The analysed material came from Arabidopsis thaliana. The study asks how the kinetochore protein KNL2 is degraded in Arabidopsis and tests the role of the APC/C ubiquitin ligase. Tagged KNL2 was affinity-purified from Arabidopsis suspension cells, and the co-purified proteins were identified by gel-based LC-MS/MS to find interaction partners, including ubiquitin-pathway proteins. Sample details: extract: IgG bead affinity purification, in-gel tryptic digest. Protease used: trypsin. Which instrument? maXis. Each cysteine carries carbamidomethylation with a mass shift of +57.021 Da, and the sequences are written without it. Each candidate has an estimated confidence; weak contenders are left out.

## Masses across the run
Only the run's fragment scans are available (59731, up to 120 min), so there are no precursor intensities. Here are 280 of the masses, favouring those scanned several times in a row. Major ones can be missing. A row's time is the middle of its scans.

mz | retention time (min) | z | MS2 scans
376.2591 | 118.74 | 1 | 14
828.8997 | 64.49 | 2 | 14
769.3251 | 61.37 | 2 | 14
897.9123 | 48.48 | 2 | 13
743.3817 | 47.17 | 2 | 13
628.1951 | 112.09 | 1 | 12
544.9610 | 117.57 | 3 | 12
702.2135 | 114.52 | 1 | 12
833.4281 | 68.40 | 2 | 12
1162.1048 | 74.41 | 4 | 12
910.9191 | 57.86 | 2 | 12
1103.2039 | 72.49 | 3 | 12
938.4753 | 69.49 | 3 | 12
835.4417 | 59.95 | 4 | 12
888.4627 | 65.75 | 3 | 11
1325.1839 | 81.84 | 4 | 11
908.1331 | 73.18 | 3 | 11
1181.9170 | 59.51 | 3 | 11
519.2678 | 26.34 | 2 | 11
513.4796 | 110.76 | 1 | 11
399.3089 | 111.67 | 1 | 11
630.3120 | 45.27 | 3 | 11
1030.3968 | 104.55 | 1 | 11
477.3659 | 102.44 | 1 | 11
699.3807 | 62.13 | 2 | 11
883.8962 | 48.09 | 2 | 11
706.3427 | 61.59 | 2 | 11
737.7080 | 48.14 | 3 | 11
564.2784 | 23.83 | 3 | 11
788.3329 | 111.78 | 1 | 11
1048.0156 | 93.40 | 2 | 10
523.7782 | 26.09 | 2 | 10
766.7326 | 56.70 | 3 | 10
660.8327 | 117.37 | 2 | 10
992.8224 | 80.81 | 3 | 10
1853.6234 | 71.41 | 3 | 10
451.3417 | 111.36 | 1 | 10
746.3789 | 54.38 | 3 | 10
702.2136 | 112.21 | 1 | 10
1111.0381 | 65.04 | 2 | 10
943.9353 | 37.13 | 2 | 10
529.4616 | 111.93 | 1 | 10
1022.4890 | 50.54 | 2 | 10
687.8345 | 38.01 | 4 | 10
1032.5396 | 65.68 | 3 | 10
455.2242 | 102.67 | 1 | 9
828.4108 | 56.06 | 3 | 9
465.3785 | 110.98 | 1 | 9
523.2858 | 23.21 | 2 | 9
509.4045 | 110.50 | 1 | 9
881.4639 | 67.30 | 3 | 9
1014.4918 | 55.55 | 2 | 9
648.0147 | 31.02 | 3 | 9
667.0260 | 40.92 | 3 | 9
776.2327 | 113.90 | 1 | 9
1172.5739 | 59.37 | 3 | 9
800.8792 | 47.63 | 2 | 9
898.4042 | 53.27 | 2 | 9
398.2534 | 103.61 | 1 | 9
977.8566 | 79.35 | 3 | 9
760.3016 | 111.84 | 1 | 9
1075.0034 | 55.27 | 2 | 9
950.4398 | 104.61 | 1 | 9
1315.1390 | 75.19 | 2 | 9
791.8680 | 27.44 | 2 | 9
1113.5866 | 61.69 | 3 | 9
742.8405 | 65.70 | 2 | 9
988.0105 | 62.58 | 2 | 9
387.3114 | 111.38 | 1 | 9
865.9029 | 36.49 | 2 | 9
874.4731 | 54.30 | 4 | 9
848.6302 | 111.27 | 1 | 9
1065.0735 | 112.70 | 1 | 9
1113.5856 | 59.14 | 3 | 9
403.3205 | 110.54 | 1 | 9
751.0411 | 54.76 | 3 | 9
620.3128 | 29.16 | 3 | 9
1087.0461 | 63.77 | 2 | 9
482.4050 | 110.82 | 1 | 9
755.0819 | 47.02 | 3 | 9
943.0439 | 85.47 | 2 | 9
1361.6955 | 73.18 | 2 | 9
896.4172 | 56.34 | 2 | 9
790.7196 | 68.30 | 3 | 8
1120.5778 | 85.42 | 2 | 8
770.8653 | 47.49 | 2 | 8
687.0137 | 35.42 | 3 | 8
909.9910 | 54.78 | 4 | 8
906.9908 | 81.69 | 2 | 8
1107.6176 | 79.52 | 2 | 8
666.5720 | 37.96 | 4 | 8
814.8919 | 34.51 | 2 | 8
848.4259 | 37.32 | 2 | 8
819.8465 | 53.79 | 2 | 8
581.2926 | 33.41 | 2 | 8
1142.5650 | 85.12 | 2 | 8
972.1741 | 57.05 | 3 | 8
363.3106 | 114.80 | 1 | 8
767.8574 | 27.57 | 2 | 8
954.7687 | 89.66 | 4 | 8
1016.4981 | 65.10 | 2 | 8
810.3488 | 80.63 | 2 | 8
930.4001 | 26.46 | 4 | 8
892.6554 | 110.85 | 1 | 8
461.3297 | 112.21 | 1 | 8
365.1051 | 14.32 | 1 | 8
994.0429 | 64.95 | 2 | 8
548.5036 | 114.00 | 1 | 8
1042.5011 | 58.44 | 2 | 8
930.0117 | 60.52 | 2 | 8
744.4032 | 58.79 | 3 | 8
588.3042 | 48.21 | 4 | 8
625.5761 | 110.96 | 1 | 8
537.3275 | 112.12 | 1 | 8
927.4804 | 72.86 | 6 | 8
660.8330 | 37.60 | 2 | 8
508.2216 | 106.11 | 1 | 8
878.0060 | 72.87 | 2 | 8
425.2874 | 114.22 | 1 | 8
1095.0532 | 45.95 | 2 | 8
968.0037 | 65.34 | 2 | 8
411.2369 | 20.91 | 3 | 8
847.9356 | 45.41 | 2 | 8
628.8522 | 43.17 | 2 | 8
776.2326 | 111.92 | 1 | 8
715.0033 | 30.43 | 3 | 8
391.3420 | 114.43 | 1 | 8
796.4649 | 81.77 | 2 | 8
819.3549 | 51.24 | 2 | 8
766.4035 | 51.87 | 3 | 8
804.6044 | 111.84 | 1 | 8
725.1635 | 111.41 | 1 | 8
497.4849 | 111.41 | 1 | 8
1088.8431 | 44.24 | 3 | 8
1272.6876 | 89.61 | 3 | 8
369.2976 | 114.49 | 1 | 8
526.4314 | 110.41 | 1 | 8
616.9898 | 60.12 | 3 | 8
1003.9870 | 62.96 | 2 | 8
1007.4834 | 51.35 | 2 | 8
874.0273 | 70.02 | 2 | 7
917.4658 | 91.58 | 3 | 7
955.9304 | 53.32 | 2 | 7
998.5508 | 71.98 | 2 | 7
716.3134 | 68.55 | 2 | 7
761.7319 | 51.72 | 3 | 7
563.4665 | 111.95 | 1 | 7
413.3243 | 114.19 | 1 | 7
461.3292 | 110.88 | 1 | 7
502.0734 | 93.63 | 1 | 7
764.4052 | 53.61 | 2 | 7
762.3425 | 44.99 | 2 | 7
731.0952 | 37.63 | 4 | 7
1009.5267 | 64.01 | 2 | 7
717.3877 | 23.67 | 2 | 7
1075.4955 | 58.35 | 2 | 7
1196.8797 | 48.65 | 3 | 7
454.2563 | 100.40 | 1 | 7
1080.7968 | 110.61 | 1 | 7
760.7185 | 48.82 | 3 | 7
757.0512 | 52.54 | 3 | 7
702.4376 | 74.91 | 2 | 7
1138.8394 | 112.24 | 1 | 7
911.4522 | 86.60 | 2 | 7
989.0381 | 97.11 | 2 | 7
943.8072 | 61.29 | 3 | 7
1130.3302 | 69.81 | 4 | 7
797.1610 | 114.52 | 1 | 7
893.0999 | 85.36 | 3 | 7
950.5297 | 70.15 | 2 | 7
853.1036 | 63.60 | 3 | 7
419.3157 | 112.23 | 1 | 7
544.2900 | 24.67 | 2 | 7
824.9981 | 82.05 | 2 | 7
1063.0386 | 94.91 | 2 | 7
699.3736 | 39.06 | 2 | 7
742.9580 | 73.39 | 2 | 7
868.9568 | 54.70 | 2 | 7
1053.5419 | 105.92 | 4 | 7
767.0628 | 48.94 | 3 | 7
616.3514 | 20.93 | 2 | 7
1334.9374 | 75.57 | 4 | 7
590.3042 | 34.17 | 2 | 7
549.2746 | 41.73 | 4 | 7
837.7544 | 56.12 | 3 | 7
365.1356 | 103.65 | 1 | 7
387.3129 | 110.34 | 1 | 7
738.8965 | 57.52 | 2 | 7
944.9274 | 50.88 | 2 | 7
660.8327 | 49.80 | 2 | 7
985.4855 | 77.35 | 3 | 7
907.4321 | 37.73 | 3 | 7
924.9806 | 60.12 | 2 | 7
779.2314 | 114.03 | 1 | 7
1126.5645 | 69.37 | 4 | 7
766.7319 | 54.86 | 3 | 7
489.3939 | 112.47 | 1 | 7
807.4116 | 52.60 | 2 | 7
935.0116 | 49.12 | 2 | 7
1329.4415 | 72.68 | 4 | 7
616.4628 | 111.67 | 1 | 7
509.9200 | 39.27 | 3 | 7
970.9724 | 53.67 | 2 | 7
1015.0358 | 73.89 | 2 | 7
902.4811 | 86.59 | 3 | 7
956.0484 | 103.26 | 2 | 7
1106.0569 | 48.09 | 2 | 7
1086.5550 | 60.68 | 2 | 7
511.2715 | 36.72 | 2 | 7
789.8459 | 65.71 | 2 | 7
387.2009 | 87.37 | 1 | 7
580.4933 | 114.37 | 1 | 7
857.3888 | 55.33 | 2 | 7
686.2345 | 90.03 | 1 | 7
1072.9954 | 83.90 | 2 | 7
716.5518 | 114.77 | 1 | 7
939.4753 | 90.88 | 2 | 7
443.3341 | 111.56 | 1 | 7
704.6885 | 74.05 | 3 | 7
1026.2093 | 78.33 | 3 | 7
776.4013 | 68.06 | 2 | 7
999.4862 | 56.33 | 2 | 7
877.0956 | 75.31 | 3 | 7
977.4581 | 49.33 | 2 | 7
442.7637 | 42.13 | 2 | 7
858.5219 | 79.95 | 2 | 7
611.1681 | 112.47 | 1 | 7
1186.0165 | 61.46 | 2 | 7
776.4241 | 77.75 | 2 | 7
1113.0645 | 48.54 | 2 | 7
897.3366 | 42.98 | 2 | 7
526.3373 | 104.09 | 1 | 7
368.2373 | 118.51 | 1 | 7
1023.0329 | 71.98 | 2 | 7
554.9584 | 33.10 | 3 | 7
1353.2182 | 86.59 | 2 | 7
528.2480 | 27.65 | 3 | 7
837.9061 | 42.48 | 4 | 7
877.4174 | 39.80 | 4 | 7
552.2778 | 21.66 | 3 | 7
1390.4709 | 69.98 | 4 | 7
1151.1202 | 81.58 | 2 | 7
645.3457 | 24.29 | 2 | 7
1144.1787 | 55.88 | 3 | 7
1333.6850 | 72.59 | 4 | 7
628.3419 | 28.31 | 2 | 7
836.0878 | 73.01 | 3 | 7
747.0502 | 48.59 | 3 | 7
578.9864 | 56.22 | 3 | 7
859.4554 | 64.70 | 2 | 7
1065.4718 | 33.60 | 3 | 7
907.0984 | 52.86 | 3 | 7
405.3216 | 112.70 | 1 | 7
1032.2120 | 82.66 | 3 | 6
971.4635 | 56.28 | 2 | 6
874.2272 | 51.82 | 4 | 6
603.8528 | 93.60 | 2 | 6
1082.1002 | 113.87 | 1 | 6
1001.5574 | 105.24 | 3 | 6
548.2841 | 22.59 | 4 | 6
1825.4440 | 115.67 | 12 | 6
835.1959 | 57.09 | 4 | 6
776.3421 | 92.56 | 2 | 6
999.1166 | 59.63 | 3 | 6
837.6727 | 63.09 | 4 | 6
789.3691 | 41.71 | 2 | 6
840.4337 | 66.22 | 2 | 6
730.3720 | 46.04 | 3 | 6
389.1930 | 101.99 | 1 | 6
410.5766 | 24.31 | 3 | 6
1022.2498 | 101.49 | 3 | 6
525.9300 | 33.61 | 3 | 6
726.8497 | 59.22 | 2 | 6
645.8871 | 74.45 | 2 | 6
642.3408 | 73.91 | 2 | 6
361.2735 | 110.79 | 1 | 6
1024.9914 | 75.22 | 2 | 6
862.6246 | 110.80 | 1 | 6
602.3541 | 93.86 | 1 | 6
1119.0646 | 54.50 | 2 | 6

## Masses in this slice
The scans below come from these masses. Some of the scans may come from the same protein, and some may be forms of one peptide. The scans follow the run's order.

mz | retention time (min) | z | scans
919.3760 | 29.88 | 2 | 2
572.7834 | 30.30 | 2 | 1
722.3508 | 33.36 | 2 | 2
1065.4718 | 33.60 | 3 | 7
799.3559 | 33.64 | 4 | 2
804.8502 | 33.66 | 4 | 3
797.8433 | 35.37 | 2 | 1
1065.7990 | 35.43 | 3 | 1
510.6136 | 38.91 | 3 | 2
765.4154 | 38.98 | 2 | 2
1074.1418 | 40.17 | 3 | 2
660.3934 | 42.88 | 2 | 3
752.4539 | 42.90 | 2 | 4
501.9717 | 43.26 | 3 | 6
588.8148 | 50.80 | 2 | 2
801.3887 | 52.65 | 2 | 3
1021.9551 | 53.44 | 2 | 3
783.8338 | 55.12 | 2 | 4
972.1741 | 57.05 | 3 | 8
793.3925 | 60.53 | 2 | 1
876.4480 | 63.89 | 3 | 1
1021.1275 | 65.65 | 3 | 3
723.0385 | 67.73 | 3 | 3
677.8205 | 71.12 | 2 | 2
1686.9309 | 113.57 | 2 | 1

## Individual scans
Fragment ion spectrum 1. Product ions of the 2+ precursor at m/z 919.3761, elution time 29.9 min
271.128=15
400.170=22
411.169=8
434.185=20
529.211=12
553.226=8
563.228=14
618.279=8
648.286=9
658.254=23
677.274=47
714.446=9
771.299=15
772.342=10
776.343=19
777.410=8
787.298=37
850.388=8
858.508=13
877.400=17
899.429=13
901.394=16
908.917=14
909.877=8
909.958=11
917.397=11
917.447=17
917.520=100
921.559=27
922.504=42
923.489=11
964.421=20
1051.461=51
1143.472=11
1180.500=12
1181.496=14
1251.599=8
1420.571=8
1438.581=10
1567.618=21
Possible identities:
1. [+42.0106]-VEEEEESSTVNEGDDK - 90%
From: Heat shock protein 90-5, chloroplastic (HSP90-5, Q9SIF2)
Ion assignments:
271.128	b2
400.170	b3
434.185	y4
529.211	b4
563.228	y5
658.254	b5
677.274	y6
776.343	y7
787.298	b6
877.400	y8
964.421	y9
1051.461	y10
1143.472	b10-H2O
1180.500	y11
1181.496	y11 M+1
1420.571	y13-H2O
1438.581	y13
1567.618	y14

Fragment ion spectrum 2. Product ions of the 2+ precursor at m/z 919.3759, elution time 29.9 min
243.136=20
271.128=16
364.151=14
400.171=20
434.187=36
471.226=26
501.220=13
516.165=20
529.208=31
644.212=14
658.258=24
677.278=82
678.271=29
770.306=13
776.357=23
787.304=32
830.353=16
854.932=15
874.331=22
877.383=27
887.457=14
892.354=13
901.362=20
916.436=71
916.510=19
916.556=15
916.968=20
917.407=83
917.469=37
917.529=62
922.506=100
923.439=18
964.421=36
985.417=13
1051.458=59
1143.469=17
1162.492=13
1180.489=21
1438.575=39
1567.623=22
The same precursor as scan 1 and at about the same time. Recurring here: that scan's y6, y7, y8, y9, y10, y11, y13 and y14.
Possible identities:
1. [+42.0106]-VEEEEESSTVNEGDDK - 85%
From: Heat shock protein 90-5, chloroplastic (HSP90-5, Q9SIF2)
Ion assignments:
243.136	a2
271.128	b2
400.171	b3
434.187	y4
501.220	a4
529.208	b4
658.258	b5
677.278	y6
776.357	y7
787.304	b6
874.331	b7
877.383	y8
964.421	y9
1051.458	y10
1143.469	b10-H2O
1162.492	y11-H2O
1180.489	y11
1438.575	y13
1567.623	y14

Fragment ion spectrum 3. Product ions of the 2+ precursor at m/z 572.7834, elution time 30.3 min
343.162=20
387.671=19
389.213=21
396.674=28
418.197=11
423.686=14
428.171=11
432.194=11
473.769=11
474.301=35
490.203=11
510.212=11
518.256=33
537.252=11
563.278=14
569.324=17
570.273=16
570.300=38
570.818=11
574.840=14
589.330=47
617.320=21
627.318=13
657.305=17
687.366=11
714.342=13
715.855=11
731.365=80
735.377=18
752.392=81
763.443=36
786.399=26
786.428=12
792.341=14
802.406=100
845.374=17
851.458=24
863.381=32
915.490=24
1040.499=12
Possible identities:
1. NDLANVEVDR - 99%
From: hypothetical protein (AT9943_LOCUS11738, A0A7G2EPM8)
Ion assignments:
343.162	b3
389.213	y3
518.256	y4
617.320	y5
627.318	b6
714.342	y6-NH3
731.365	y6
802.406	y7
915.490	y8

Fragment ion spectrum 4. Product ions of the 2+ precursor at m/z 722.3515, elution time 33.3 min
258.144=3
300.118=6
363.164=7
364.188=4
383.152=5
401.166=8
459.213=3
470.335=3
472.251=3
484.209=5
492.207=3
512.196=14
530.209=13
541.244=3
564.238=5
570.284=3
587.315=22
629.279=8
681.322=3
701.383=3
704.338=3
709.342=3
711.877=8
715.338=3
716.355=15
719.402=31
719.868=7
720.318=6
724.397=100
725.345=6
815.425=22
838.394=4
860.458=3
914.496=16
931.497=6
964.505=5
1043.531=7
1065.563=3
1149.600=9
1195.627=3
Possible identities:
1. [+26.0157]-SGETEVVEPSEVR - 85%
From: Heat shock protein 90-5, chloroplastic (HSP90-5, Q9SIF2)
Ion assignments:
300.118	b3
383.152	b4-H2O
401.166	b4
472.251	y4-H2O
512.196	b5-H2O
530.209	b5
570.284	y5-NH3
587.315	y5
629.279	b6
716.355	y6
815.425	y7
914.496	y8
1043.531	y9

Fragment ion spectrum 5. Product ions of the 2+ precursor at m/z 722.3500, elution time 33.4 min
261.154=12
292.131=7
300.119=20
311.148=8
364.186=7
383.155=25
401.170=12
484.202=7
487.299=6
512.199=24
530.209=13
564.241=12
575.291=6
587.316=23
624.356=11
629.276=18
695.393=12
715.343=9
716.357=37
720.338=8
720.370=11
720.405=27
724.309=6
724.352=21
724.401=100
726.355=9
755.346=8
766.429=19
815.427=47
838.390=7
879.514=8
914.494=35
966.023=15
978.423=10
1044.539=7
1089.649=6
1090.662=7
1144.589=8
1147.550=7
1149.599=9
Same precursor as scan 4 and at about the same time. Recurring here: that scan's b3, b4, b5, b6, y5, y6, y7 and y8.
Possible identities:
1. [+26.0157]-SGETEVVEPSEVR - 85%
From: Heat shock protein 90-5, chloroplastic (HSP90-5, Q9SIF2)
Ion assignments:
300.119	b3
383.155	b4-H2O
401.170	b4
512.199	b5-H2O
530.209	b5
587.316	y5
629.276	b6
716.357	y6
815.427	y7
914.494	y8
1144.589	y10

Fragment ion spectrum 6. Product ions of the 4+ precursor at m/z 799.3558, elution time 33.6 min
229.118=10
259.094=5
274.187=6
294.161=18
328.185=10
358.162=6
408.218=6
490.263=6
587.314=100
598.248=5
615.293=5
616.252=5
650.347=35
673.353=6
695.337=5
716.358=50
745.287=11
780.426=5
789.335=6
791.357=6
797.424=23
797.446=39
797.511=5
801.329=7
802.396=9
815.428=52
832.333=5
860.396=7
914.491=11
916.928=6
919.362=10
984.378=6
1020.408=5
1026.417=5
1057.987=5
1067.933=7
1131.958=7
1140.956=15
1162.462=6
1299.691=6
Compared with scan 4, this peptide measures about 1750.71 Da heavier. The peaks in common include that scan's y5, y6, y7 and y8.
Possible identities:
1. VEEEEESSTVNEGDDKSGETEVVEPSEVR - 99%
From: Heat shock protein 90-5, chloroplastic (HSP90-5, Q9SIF2)
Ion assignments:
229.118	b2
259.094	internal-EE
274.187	y2
294.161	y5++
328.185	internal-EVV
358.162	b3
408.218	y7++
490.263	y4
587.314	y5
616.252	b5
716.358	y6
745.287	b6
797.424	y7-H2O
815.428	y7
832.333	b7
860.396	y24+++
914.491	y8
916.928	y17++
919.362	b8
1020.408	b9
1067.933	b20-NH3++
1131.958	b21-H2O++
1140.956	b21++

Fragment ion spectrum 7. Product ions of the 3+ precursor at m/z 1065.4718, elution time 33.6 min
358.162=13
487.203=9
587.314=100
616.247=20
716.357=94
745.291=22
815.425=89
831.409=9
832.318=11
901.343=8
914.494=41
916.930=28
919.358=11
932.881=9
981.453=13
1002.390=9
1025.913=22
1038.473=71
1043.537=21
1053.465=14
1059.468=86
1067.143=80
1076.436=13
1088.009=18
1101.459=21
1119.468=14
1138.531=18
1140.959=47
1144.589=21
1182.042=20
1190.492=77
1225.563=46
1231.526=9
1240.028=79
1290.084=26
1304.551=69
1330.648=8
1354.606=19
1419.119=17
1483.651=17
The same neutral mass as scan 6, at another charge and at about the same time. Shared peaks include that scan's b7, b8, b21++, y5, y6, y7, y8 and y17++.
Possible identities:
1. VEEEEESSTVNEGDDKSGETEVVEPSEVR - 99%
From: Heat shock protein 90-5, chloroplastic (HSP90-5, Q9SIF2)
Ion assignments:
358.162	b3
487.203	b4
587.314	y5
616.247	b5
716.357	y6
745.291	b6
815.425	y7
832.318	b7
901.343	b8-H2O
914.494	y8
916.930	y17++
919.358	b8
932.881	b17++
981.453	y18++
1002.390	b9-H2O
1025.913	b19++
1038.473	y19++
1043.537	y9
1059.468	p-H2O+++
1076.436	b20++
1088.009	y20++
1101.459	b10-H2O
1119.468	b10
1138.531	y21++
1140.959	b21++
1144.589	y10
1182.042	y22++
1190.492	b22++
1225.563	y23++
1231.526	b23-NH3++
1240.028	b23++
1290.084	y24++
1304.551	b24++
1330.648	y12
1354.606	y25++
1419.119	y26++
1483.651	y27++

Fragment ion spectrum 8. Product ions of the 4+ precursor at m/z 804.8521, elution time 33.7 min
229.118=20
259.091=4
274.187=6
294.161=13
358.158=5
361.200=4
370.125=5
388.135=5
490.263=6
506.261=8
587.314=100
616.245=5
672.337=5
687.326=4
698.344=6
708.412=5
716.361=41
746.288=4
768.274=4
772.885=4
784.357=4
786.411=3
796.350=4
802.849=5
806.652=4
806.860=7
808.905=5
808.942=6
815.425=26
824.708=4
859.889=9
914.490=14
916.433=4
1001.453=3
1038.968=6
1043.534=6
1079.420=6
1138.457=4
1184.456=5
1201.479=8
Possible identities:
1. VEEEEESSTVNEGDDKSGETEVVEPSEVR + a sodium ion in place of a proton (+21.982 Da) (site open) - 40%
From: Heat shock protein 90-5, chloroplastic (HSP90-5, Q9SIF2), if the peptide is right
Ion assignments:
229.118	b2
259.091	internal-EE
274.187	y2
294.161	y5++
358.158	b3
370.125	internal-EEE-H2O
388.135	internal-EEE
490.263	y4
587.314	y5
616.245	b5
698.344	y6-H2O
716.361	y6
815.425	y7
824.708	y23+++
914.490	y8
1043.534	y9
1201.479	b22++

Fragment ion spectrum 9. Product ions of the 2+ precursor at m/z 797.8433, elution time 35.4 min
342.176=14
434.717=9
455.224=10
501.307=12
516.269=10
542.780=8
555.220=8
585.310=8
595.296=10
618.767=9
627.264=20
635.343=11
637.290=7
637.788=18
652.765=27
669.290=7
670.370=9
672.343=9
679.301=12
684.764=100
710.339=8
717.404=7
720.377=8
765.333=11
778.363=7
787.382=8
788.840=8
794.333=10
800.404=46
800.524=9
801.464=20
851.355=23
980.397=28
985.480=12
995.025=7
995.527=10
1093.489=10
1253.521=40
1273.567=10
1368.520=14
Possible identities:
1. NQVCIEGN[+0.9840]GSSDWK - 90%
From: hypothetical protein (AT9943_LOCUS11738, A0A7G2EPM8)
Ion assignments:
342.176	b3
627.264	y11++
679.301	y6
788.840	p-H2O++
794.333	y7
851.355	y8
980.397	y9
1093.489	y10
1253.521	y11

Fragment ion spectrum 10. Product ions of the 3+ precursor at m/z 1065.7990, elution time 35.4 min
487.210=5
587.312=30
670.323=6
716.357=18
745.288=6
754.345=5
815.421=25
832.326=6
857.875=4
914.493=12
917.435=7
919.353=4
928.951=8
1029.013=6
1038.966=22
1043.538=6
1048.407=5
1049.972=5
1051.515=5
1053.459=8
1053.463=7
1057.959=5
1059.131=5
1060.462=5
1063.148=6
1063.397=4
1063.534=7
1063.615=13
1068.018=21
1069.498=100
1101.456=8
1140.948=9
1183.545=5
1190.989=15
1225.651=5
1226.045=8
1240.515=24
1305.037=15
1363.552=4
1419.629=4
Compared with scan 6, this peptide measures about 0.98 Da heavier. Shared peaks include that scan's b6, b7, b8, y5, y6, y7 and y8.
Possible identities:
1. VEEEEESSTVN[+0.9840]EGDDKSGETEVVEPSEVR - 60%
From: Heat shock protein 90-5, chloroplastic (HSP90-5, Q9SIF2), if the peptide is right
Ion assignments:
487.210	b4
587.312	y5
716.357	y6
745.288	b6
815.421	y7
832.326	b7
914.493	y8
919.353	b8
1038.966	y19++
1043.538	y9
1101.456	b10-H2O
1190.989	b22++
1226.045	y23++
1240.515	b23++
1305.037	b24++
1363.552	b12
1419.629	y26++

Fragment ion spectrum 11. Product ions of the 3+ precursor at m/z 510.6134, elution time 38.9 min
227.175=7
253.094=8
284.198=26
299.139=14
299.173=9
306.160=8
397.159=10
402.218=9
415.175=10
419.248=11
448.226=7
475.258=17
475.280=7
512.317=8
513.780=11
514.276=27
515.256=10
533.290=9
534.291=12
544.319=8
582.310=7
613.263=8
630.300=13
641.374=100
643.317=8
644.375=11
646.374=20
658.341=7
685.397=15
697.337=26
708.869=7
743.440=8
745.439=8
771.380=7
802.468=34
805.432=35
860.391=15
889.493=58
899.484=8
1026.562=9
Possible identities:
1. IIYNHSGVLNLMR - 99%
From: hypothetical protein (AT9943_LOCUS11738, A0A7G2EPM8)
Ion assignments:
227.175	b2
306.160	y2
402.218	y3-NH3
415.175	internal-YNH
419.248	y3
513.780	y9++
533.290	y4
643.317	y11-H2O++
646.374	y5
708.869	y12++
745.439	y6
802.468	y7
889.493	y8
1026.562	y9

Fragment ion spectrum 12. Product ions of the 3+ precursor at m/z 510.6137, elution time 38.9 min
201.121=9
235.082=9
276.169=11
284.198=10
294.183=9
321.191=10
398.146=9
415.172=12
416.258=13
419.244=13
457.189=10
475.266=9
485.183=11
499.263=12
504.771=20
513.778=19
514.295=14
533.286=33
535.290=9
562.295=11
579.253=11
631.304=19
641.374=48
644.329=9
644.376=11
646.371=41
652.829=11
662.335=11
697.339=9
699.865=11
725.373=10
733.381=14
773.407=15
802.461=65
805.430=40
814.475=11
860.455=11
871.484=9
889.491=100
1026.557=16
Same precursor as scan 11 and at about the same time. Recurring here: scan 11's y3, y4, y5, y7, y8, y9 and y9++.
Possible identities:
1. IIYNHSGVLNLMR - 99%
From: hypothetical protein (AT9943_LOCUS11738, A0A7G2EPM8)
Ion assignments:
415.172	internal-YNH
419.244	y3
504.771	y9-H2O++
513.778	y9++
533.286	y4
646.371	y5
699.865	y12-H2O++
802.461	y7
871.484	y8-H2O
889.491	y8
1026.557	y9

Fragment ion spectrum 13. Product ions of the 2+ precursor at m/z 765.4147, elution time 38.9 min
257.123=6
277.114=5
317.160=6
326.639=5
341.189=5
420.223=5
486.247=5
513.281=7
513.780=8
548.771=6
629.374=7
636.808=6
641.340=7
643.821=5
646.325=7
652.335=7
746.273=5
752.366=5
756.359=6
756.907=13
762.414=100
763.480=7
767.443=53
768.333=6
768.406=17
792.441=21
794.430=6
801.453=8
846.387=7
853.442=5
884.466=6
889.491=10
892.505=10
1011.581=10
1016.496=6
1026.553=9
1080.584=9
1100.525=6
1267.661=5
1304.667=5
The same neutral mass as scan 11, in a different charge state and at about the same time. Recurring here: scan 11's y8, y9 and y9++.
Possible identities:
1. IIYNHSGVLNLMR - 90%
From: hypothetical protein (AT9943_LOCUS11738, A0A7G2EPM8)
Ion assignments:
513.780	y9++
641.340	b5
643.821	y11-NH3++
652.335	y11++
756.907	p-NH3++
884.466	b8
889.491	y8
1026.553	y9

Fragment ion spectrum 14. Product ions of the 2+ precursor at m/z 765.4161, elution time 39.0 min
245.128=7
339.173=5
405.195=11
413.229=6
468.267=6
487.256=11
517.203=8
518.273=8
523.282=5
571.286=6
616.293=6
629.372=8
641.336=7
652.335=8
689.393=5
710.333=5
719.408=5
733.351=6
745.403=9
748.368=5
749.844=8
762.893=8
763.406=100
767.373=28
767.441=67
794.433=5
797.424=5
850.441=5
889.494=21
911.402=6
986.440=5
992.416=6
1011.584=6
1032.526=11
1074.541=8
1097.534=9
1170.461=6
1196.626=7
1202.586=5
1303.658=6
The same precursor as scan 13 and at about the same time. Recurring here: that scan's b5, y8 and y11++.
Possible identities:
1. IIYNHSGVLNLMR - 60%
From: hypothetical protein (AT9943_LOCUS11738, A0A7G2EPM8), if the peptide is right
Ion assignments:
487.256	b4-NH3
641.336	b5
652.335	y11++
767.373	b7-H2O
889.494	y8
1303.658	y11

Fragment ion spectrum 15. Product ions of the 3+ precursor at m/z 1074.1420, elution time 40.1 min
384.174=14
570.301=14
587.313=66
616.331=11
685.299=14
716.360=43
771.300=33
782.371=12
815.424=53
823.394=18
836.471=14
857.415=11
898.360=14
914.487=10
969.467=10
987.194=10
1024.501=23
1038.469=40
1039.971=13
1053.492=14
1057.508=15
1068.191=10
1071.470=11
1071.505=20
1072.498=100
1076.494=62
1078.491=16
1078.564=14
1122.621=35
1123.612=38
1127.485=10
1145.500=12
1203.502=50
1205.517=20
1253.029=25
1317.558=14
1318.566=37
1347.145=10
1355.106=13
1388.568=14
Possible identities:
1. [+26.0157]-VEEEEESSTVNEGDDKSGETEVVEPSEVR - 30%
From: Heat shock protein 90-5, chloroplastic (HSP90-5, Q9SIF2), if the peptide is right
Ion assignments:
384.174	b3
587.313	y5
716.360	y6
771.300	b6
815.424	y7
914.487	y8
1038.469	y19++
1127.485	b10-H2O
1145.500	b10
1203.502	b22++
1253.029	b23++
1317.558	b24++
1388.568	b12

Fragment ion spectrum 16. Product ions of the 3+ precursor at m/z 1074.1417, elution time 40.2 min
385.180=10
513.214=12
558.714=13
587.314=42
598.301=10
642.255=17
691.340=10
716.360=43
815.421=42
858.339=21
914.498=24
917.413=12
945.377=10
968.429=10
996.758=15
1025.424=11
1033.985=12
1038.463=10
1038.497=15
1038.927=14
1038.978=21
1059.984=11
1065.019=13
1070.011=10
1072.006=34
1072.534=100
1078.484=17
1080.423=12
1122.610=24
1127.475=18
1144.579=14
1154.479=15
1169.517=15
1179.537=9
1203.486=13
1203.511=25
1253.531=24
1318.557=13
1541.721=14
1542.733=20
Possible identities:
1. [+26.0157]-VEEEEESSTVNEGDDKSGETEVVEPSEVR - 35%
From: Heat shock protein 90-5, chloroplastic (HSP90-5, Q9SIF2), if the peptide is right
Ion assignments:
513.214	b4
587.314	y5
642.255	b5
716.360	y6
815.421	y7
858.339	b7
914.498	y8
945.377	b8
1038.463	y19++
1038.927	b19++
1080.423	b20-H2O++
1127.475	b10-H2O
1144.579	y10
1203.511	b22++

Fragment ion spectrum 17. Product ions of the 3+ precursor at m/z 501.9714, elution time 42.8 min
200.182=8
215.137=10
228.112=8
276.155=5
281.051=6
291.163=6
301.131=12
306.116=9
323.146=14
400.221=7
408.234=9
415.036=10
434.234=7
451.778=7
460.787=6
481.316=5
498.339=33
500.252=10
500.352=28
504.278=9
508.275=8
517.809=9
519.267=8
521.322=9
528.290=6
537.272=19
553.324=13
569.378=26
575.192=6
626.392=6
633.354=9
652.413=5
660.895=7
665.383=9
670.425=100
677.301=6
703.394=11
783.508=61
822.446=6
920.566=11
Possible identities:
1. ALTLANHITAPILR - 99%
From: hypothetical protein (AT9943_LOCUS11738, A0A7G2EPM8)
Ion assignments:
215.137	internal-LT
323.146	internal-ANH
400.221	internal-TLAN
451.778	y8-H2O++
460.787	y8++
481.316	y4-NH3
498.339	y4
517.809	y9++
553.324	y10++
569.378	y5
652.413	y6-H2O
670.425	y6
703.394	b7-H2O
783.508	y7
920.566	y8

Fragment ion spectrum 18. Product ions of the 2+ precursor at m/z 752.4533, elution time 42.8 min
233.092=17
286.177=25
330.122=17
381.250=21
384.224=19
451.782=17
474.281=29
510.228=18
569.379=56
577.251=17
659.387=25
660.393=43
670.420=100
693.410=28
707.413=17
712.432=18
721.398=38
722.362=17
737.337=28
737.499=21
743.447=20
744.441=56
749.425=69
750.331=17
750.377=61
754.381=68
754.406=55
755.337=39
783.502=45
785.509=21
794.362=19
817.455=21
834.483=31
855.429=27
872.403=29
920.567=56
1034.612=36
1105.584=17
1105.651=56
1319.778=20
Same neutral mass as scan 17, in a different charge state and at about the same time. The peaks in common include that scan's y5, y6, y7 and y8.
Possible identities:
1. ALTLANHITAPILR - 99%
From: hypothetical protein (AT9943_LOCUS11738, A0A7G2EPM8)
Ion assignments:
286.177	b3
381.250	b4-H2O
451.782	y8-H2O++
569.379	y5
660.393	y12++
670.420	y6
721.398	b7
743.447	p-H2O++
783.502	y7
817.455	b8-NH3
834.483	b8
920.567	y8
1034.612	y9
1105.651	y10
1319.778	y12

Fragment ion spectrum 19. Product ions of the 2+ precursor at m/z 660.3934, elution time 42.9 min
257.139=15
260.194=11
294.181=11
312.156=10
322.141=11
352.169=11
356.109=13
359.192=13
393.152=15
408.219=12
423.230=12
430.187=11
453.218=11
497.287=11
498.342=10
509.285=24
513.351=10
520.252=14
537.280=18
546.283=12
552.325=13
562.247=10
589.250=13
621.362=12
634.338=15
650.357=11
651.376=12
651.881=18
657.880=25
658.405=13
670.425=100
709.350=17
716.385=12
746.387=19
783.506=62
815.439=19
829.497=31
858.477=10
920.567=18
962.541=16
Compared with scan 18, this peptide measures about 184.12 Da lighter. The peaks in common include that scan's y6, y7 and y8. Moved by the same mass: that scan's b7 to 537.280 (b5 here), b8 to 650.357 (b6 here).
Possible identities:
1. TLANHITAPILR - 85%
From: hypothetical protein (AT9943_LOCUS11738, A0A7G2EPM8)
Ion assignments:
498.342	y4
509.285	a5
520.252	b5-NH3
537.280	b5
650.357	b6
651.376	p-H2O++
651.881	p-NH3++
670.425	y6
783.506	y7
920.567	y8

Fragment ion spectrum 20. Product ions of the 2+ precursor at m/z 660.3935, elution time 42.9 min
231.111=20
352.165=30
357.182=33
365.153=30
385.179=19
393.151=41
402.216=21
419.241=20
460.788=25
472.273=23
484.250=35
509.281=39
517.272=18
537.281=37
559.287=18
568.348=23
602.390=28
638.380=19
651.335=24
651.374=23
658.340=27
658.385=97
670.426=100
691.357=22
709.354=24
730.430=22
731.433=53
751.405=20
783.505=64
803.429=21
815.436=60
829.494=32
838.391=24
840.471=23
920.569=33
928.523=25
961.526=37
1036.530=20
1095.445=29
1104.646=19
Same precursor as scan 19 and at about the same time. Recurring here: scan 19's b5, y6, y7 and y8.
Possible identities:
1. TLANHITAPILR - 70%
From: hypothetical protein (AT9943_LOCUS11738, A0A7G2EPM8), if the peptide is right
Ion assignments:
460.788	y8++
509.281	a5
537.281	b5
670.426	y6
751.405	b7
783.505	y7
920.569	y8

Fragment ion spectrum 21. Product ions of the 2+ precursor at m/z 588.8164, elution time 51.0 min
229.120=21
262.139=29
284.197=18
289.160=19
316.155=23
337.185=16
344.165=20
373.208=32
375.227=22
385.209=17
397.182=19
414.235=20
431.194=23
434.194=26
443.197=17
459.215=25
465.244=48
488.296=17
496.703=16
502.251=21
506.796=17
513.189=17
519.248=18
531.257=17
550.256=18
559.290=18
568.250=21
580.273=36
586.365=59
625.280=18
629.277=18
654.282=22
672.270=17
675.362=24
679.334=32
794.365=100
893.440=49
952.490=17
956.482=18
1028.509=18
Possible identities:
1. GLLVDVDGFNK - 99%
From: Alanine--tRNA ligase (ALATS, P36428)
Ion assignments:
284.197	b3
465.244	y4
580.273	y5
679.334	y6
794.365	y7
893.440	y8

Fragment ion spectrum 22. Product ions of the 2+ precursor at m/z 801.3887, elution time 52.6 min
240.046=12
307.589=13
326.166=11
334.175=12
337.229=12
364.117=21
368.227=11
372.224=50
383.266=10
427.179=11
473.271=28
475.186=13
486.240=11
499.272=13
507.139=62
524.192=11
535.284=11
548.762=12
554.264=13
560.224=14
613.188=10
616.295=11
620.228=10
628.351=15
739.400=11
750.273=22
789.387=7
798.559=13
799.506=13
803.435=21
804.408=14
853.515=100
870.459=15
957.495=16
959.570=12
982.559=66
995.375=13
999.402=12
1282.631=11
Possible identities:
1. [+42.0106]-M[+15.9949]DSDLEPVALTPQK - 90%
From: hypothetical protein (AT9943_LOCUS11738, A0A7G2EPM8)
Ion assignments:
364.117	a3
372.224	y3
473.271	y4
507.139	b4
620.228	b5
853.515	y8
982.559	y9

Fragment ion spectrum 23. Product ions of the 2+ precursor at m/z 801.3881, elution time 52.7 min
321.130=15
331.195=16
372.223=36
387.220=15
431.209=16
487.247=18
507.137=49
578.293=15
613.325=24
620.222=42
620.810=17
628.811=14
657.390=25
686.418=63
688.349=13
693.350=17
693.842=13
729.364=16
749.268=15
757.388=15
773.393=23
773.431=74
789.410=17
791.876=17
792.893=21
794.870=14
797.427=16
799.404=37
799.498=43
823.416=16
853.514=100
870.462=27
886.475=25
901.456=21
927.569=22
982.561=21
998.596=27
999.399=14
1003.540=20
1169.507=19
Same precursor as scan 22 and at about the same time. Shared peaks include that scan's b4, b5, y3, y8 and y9.
Possible identities:
1. [+42.0106]-M[+15.9949]DSDLEPVALTPQK - 90%
From: hypothetical protein (AT9943_LOCUS11738, A0A7G2EPM8)
Ion assignments:
372.223	y3
507.137	b4
620.222	b5
657.390	y6
749.268	b6
853.514	y8
982.561	y9

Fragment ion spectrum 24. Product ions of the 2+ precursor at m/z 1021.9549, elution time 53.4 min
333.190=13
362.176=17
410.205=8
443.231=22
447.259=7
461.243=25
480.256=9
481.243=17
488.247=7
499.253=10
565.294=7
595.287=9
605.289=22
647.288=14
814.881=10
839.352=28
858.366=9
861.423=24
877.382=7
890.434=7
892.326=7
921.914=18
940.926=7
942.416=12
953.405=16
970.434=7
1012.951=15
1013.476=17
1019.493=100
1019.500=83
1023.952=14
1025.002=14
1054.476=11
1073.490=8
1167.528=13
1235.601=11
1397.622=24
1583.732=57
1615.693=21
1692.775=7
Possible identities:
1. EAGGLAM[+15.9949]TETINDEDFWK - 99%
From: hypothetical protein (AT9943_LOCUS11738, A0A7G2EPM8)
Ion assignments:
333.190	y2
410.205	b5-H2O
480.256	y3
481.243	b6-H2O
499.253	b6
595.287	y4
839.352	y6
858.366	b9-H2O
921.914	y16++
953.405	y7
1012.951	p-H2O++
1167.528	y9
1397.622	y11
1615.693	y13

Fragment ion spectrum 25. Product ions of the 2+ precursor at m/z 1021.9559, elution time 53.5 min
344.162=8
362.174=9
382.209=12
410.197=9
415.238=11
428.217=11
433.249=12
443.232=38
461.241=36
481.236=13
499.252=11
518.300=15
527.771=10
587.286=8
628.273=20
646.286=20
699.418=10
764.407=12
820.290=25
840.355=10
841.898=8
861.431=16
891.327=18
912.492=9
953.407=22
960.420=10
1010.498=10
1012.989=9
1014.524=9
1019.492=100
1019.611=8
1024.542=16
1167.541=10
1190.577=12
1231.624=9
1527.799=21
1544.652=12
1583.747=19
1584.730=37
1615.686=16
Same precursor as scan 24 and at about the same time. Shared peaks include scan 24's b6, y7, y9 and y13.
Possible identities:
1. EAGGLAM[+15.9949]TETINDEDFWK - 90%
From: hypothetical protein (AT9943_LOCUS11738, A0A7G2EPM8)
Ion assignments:
410.197	b5-H2O
428.217	b5
481.236	b6-H2O
499.252	b6
628.273	b7-H2O
646.286	b7
953.407	y7
1167.541	y9
1544.652	y12
1615.686	y13

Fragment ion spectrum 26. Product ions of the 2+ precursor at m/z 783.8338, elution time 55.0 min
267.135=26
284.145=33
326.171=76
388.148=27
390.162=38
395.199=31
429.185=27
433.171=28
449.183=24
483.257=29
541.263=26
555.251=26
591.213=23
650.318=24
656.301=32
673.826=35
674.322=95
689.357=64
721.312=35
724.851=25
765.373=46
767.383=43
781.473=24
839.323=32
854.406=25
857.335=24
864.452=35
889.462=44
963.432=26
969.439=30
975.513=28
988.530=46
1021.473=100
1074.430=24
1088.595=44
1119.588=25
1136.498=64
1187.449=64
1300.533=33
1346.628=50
Possible identities:
1. EASYEGGYSENLFT - 60%
From: hypothetical protein (AT9943_LOCUS11738, A0A7G2EPM8), if the peptide is right
Ion assignments:
267.135	y2
433.171	b4-H2O
839.323	b8-H2O
857.335	b8
969.439	y9-H2O
1187.449	b11
1300.533	b12

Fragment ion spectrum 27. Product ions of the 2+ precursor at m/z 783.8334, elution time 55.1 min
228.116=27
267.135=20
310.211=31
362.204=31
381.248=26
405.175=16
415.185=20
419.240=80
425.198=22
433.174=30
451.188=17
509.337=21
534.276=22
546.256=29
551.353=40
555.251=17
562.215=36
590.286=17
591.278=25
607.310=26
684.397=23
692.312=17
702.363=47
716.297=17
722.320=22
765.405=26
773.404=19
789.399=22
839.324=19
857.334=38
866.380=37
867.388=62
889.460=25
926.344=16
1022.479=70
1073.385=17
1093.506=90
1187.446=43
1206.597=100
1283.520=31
Possible identities:
1. EASYEGGYSENLFT - 90%
From: hypothetical protein (AT9943_LOCUS11738, A0A7G2EPM8)
Ion assignments:
267.135	y2
362.204	y3-H2O
433.174	b4-H2O
451.188	b4
562.215	b5-H2O
692.312	y6-H2O
839.324	b8-H2O
857.334	b8
926.344	b9-H2O
1073.385	b10
1187.446	b11
1283.520	b12-NH3

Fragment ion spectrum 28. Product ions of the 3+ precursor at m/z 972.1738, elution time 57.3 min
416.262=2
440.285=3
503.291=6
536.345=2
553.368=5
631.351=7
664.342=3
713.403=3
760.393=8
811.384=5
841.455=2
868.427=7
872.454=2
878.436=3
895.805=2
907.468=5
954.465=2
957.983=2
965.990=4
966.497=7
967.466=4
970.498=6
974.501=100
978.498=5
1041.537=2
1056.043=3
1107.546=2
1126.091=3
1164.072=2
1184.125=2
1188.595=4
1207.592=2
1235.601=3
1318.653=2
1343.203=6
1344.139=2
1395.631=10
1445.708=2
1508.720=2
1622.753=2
Possible identities:
1. ELHGKANQAPLDIKDVPNDEVIPM[+15.9949]VR - 60%
From: Putative Athila retroelement ORF1 protein (At2g10670, Q9SKR9), if the peptide is right
Ion assignments:
631.351	y5
713.403	y6-NH3
841.455	y7-H2O
878.436	b8
966.497	p-NH3+++
974.501	y8

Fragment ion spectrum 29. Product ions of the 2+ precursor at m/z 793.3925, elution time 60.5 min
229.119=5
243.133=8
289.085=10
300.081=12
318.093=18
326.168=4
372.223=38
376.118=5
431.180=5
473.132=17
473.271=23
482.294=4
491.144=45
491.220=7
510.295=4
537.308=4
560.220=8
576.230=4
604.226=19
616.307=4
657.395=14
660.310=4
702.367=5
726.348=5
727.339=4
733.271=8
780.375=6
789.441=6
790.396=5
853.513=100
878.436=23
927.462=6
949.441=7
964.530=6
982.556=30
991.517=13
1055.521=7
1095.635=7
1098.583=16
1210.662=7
Against scan 23, this peptide measures about 15.99 Da lighter. Shared peaks include scan 23's y3, y6, y8 and y9. Shifted by that mass: that scan's b4 to 491.144, b5 to 604.226, b6 to 733.271.
Possible identities:
1. [+42.0106]-MDSDLEPVALTPQK - 99%
From: hypothetical protein (AT9943_LOCUS11738, A0A7G2EPM8)
Ion assignments:
229.119	internal-DL
243.133	internal-LE
289.085	b2
300.081	internal-DSD-H2O
318.093	internal-DSD
326.168	internal-EPV
372.223	y3
376.118	b3
431.180	internal-DSDL
473.132	b4-H2O
473.271	y4
482.294	internal-PVALT
491.144	b4
576.230	a5
604.226	b5
657.395	y6
733.271	b6
853.513	y8
982.556	y9
1095.635	y10
1210.662	y11

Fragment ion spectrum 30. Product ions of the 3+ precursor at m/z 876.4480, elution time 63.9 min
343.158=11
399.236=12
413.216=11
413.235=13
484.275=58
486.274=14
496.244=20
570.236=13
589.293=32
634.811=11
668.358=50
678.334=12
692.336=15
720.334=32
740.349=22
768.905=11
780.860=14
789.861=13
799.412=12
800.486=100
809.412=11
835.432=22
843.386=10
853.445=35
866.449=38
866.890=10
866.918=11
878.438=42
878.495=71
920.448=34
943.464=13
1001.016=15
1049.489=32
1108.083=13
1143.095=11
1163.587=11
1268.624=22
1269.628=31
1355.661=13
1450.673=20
Possible identities:
1. NDLANVEVDRDMDNLIPVAISSVK - 60%
From: hypothetical protein (AT9943_LOCUS11738, A0A7G2EPM8), if the peptide is right
Ion assignments:
343.158	b3
800.486	y8
878.438	y16-NH3++
1001.016	y18++
1143.095	y21++

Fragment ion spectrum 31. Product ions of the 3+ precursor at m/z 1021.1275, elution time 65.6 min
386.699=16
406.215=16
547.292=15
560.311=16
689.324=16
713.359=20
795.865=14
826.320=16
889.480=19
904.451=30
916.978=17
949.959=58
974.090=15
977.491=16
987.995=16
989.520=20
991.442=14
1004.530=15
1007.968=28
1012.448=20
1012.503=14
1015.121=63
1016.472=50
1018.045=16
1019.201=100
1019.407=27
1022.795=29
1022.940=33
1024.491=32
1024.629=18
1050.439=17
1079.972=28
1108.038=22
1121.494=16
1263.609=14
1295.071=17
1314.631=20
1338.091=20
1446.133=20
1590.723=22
Possible identities:
1. LGSESSGDDTVDPLSHSNMEVLEDWVSR - 45%
2. IGSESSGDDTVDPLSHSNMEVLEDWVSR - 45%
From: hypothetical protein (AT9943_LOCUS11738, A0A7G2EPM8)
Ion assignments (best match):
547.292	y4
689.324	y11++
904.451	y7
949.959	y16++
1015.121	p-H2O+++
1263.609	y10
1338.091	y24++
1446.133	y26++

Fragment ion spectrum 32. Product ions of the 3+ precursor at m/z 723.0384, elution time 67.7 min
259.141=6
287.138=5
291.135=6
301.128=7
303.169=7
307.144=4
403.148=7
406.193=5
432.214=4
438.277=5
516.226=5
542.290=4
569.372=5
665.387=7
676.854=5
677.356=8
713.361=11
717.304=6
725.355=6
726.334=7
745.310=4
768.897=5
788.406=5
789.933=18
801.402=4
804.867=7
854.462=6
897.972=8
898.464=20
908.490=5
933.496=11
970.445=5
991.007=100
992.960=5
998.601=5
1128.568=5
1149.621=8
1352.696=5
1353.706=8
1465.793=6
Possible identities:
1. SVDASEILDSEDKLYELLK - 90%
From: hypothetical protein (AT9943_LOCUS11738, A0A7G2EPM8)
Ion assignments:
403.148	internal-DASE
665.387	y5
676.854	y11++
677.356	y11++ M+1
789.933	y13++
854.462	y14++
897.972	y15++
933.496	y16++
991.007	y17++
1352.696	y11
1465.793	y12

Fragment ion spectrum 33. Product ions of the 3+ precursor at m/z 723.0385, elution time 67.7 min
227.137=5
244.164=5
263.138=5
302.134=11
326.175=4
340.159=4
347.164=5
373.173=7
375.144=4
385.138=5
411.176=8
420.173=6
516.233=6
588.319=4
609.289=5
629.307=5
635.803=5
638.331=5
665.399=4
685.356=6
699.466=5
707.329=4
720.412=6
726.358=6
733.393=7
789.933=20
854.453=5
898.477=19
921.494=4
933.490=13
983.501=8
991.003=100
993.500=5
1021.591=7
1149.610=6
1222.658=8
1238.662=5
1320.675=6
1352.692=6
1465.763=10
The same precursor as scan 32 and at about the same time. Recurring here: that scan's y11, y12, y13++, y14++, y16++ and y17++.
Possible identities:
1. SVDASEILDSEDKLYELLK - 99%
From: hypothetical protein (AT9943_LOCUS11738, A0A7G2EPM8)
Ion assignments:
302.134	b3
373.173	b4
733.393	y12++
789.933	y13++
854.453	y14++
933.490	y16++
991.003	y17++
1021.591	y8
1352.692	y11
1465.763	y12

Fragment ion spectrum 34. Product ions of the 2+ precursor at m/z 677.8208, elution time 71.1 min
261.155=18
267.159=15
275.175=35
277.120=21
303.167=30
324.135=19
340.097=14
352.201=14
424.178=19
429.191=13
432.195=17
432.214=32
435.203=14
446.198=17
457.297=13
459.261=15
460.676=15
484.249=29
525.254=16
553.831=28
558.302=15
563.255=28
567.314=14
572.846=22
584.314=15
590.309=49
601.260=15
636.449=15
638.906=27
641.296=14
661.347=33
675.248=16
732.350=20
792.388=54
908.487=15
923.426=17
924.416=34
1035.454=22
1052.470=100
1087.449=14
Possible identities:
1. [+26.0157]-IYEMMAMAVGGR - 85%
From: Heat shock protein 90-5, chloroplastic (HSP90-5, Q9SIF2)
Ion assignments:
275.175	a2
303.167	b2
432.214	b3
563.255	b4
590.309	y6
661.347	y7
792.388	y8
923.426	y9
1052.470	y10

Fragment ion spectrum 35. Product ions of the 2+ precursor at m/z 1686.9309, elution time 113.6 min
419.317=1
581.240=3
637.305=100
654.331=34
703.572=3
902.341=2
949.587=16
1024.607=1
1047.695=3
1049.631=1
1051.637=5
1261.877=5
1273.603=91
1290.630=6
Possible identities: not identified

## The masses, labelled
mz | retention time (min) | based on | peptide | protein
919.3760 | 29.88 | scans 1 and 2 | [+42.0106]-VEEEEESSTVNEGDDK | HSP90-5
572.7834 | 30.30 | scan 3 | NDLANVEVDR | hypothetical protein (A0A7G2EPM8)
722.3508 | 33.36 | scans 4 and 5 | [+26.0157]-SGETEVVEPSEVR | HSP90-5
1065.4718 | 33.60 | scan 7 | VEEEEESSTVNEGDDKSGETEVVEPSEVR | HSP90-5
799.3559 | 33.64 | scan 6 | VEEEEESSTVNEGDDKSGETEVVEPSEVR | HSP90-5
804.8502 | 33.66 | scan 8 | VEEEEESSTVNEGDDKSGETEVVEPSEVR + a sodium ion in place of a proton (+21.982 Da) (site open) (only a guess) | HSP90-5, if the peptide is right
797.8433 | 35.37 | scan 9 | NQVCIEGN[+0.9840]GSSDWK | hypothetical protein (A0A7G2EPM8)
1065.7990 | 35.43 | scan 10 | VEEEEESSTVN[+0.9840]EGDDKSGETEVVEPSEVR (uncertain) | HSP90-5, if the peptide is right
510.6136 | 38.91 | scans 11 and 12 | IIYNHSGVLNLMR | hypothetical protein (A0A7G2EPM8)
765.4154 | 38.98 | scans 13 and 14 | IIYNHSGVLNLMR | hypothetical protein (A0A7G2EPM8)
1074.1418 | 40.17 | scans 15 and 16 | [+26.0157]-VEEEEESSTVNEGDDKSGETEVVEPSEVR (only a guess) | HSP90-5, if the peptide is right
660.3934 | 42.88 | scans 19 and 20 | TLANHITAPILR | hypothetical protein (A0A7G2EPM8)
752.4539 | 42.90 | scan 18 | ALTLANHITAPILR | hypothetical protein (A0A7G2EPM8)
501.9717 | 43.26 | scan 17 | ALTLANHITAPILR | hypothetical protein (A0A7G2EPM8)
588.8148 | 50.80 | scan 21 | GLLVDVDGFNK | ALATS
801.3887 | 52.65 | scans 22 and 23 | [+42.0106]-M[+15.9949]DSDLEPVALTPQK | hypothetical protein (A0A7G2EPM8)
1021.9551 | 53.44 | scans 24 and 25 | EAGGLAM[+15.9949]TETINDEDFWK | hypothetical protein (A0A7G2EPM8)
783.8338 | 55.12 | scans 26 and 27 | EASYEGGYSENLFT | hypothetical protein (A0A7G2EPM8)
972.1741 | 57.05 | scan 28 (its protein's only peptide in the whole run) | ELHGKANQAPLDIKDVPNDEVIPM[+15.9949]VR (uncertain) | Putative Athila retroelement ORF1 protein (Q9SKR9), if the peptide is right (rests on one peptide)
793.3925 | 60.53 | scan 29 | [+42.0106]-MDSDLEPVALTPQK | hypothetical protein (A0A7G2EPM8)
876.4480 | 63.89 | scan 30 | NDLANVEVDRDMDNLIPVAISSVK (uncertain) | hypothetical protein (A0A7G2EPM8), if the peptide is right
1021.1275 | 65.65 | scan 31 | LGSESSGDDTVDPLSHSNMEVLEDWVSR (I or L uncertain) | hypothetical protein (A0A7G2EPM8)
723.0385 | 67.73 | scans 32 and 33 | SVDASEILDSEDKLYELLK | hypothetical protein (A0A7G2EPM8)
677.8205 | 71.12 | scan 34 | [+26.0157]-IYEMMAMAVGGR | HSP90-5
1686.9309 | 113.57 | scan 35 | not assigned | -

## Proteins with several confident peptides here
- Scans 1, 2, 4, 5, 6, 7 and 34: 4 peptides of Heat shock protein 90-5, chloroplastic (HSP90-5, Q9SIF2). These scans cover residues 729-740 and 744-772 of its 780 residues. Scans 8, 10, 15 and 16 may belong here too.
- Scans 3, 9, 11, 12, 13, 17, 18, 19, 22, 23, 24, 25, 27, 29, 31, 32 and 33: 10 peptides of hypothetical protein (AT9943_LOCUS11738, A0A7G2EPM8). These scans cover residues 1-14, 153-162, 294-312, 384-396, 446-477, 671-712 and 748-761 of its 761 residues. Scans 14, 20, 26 and 30 may belong here too.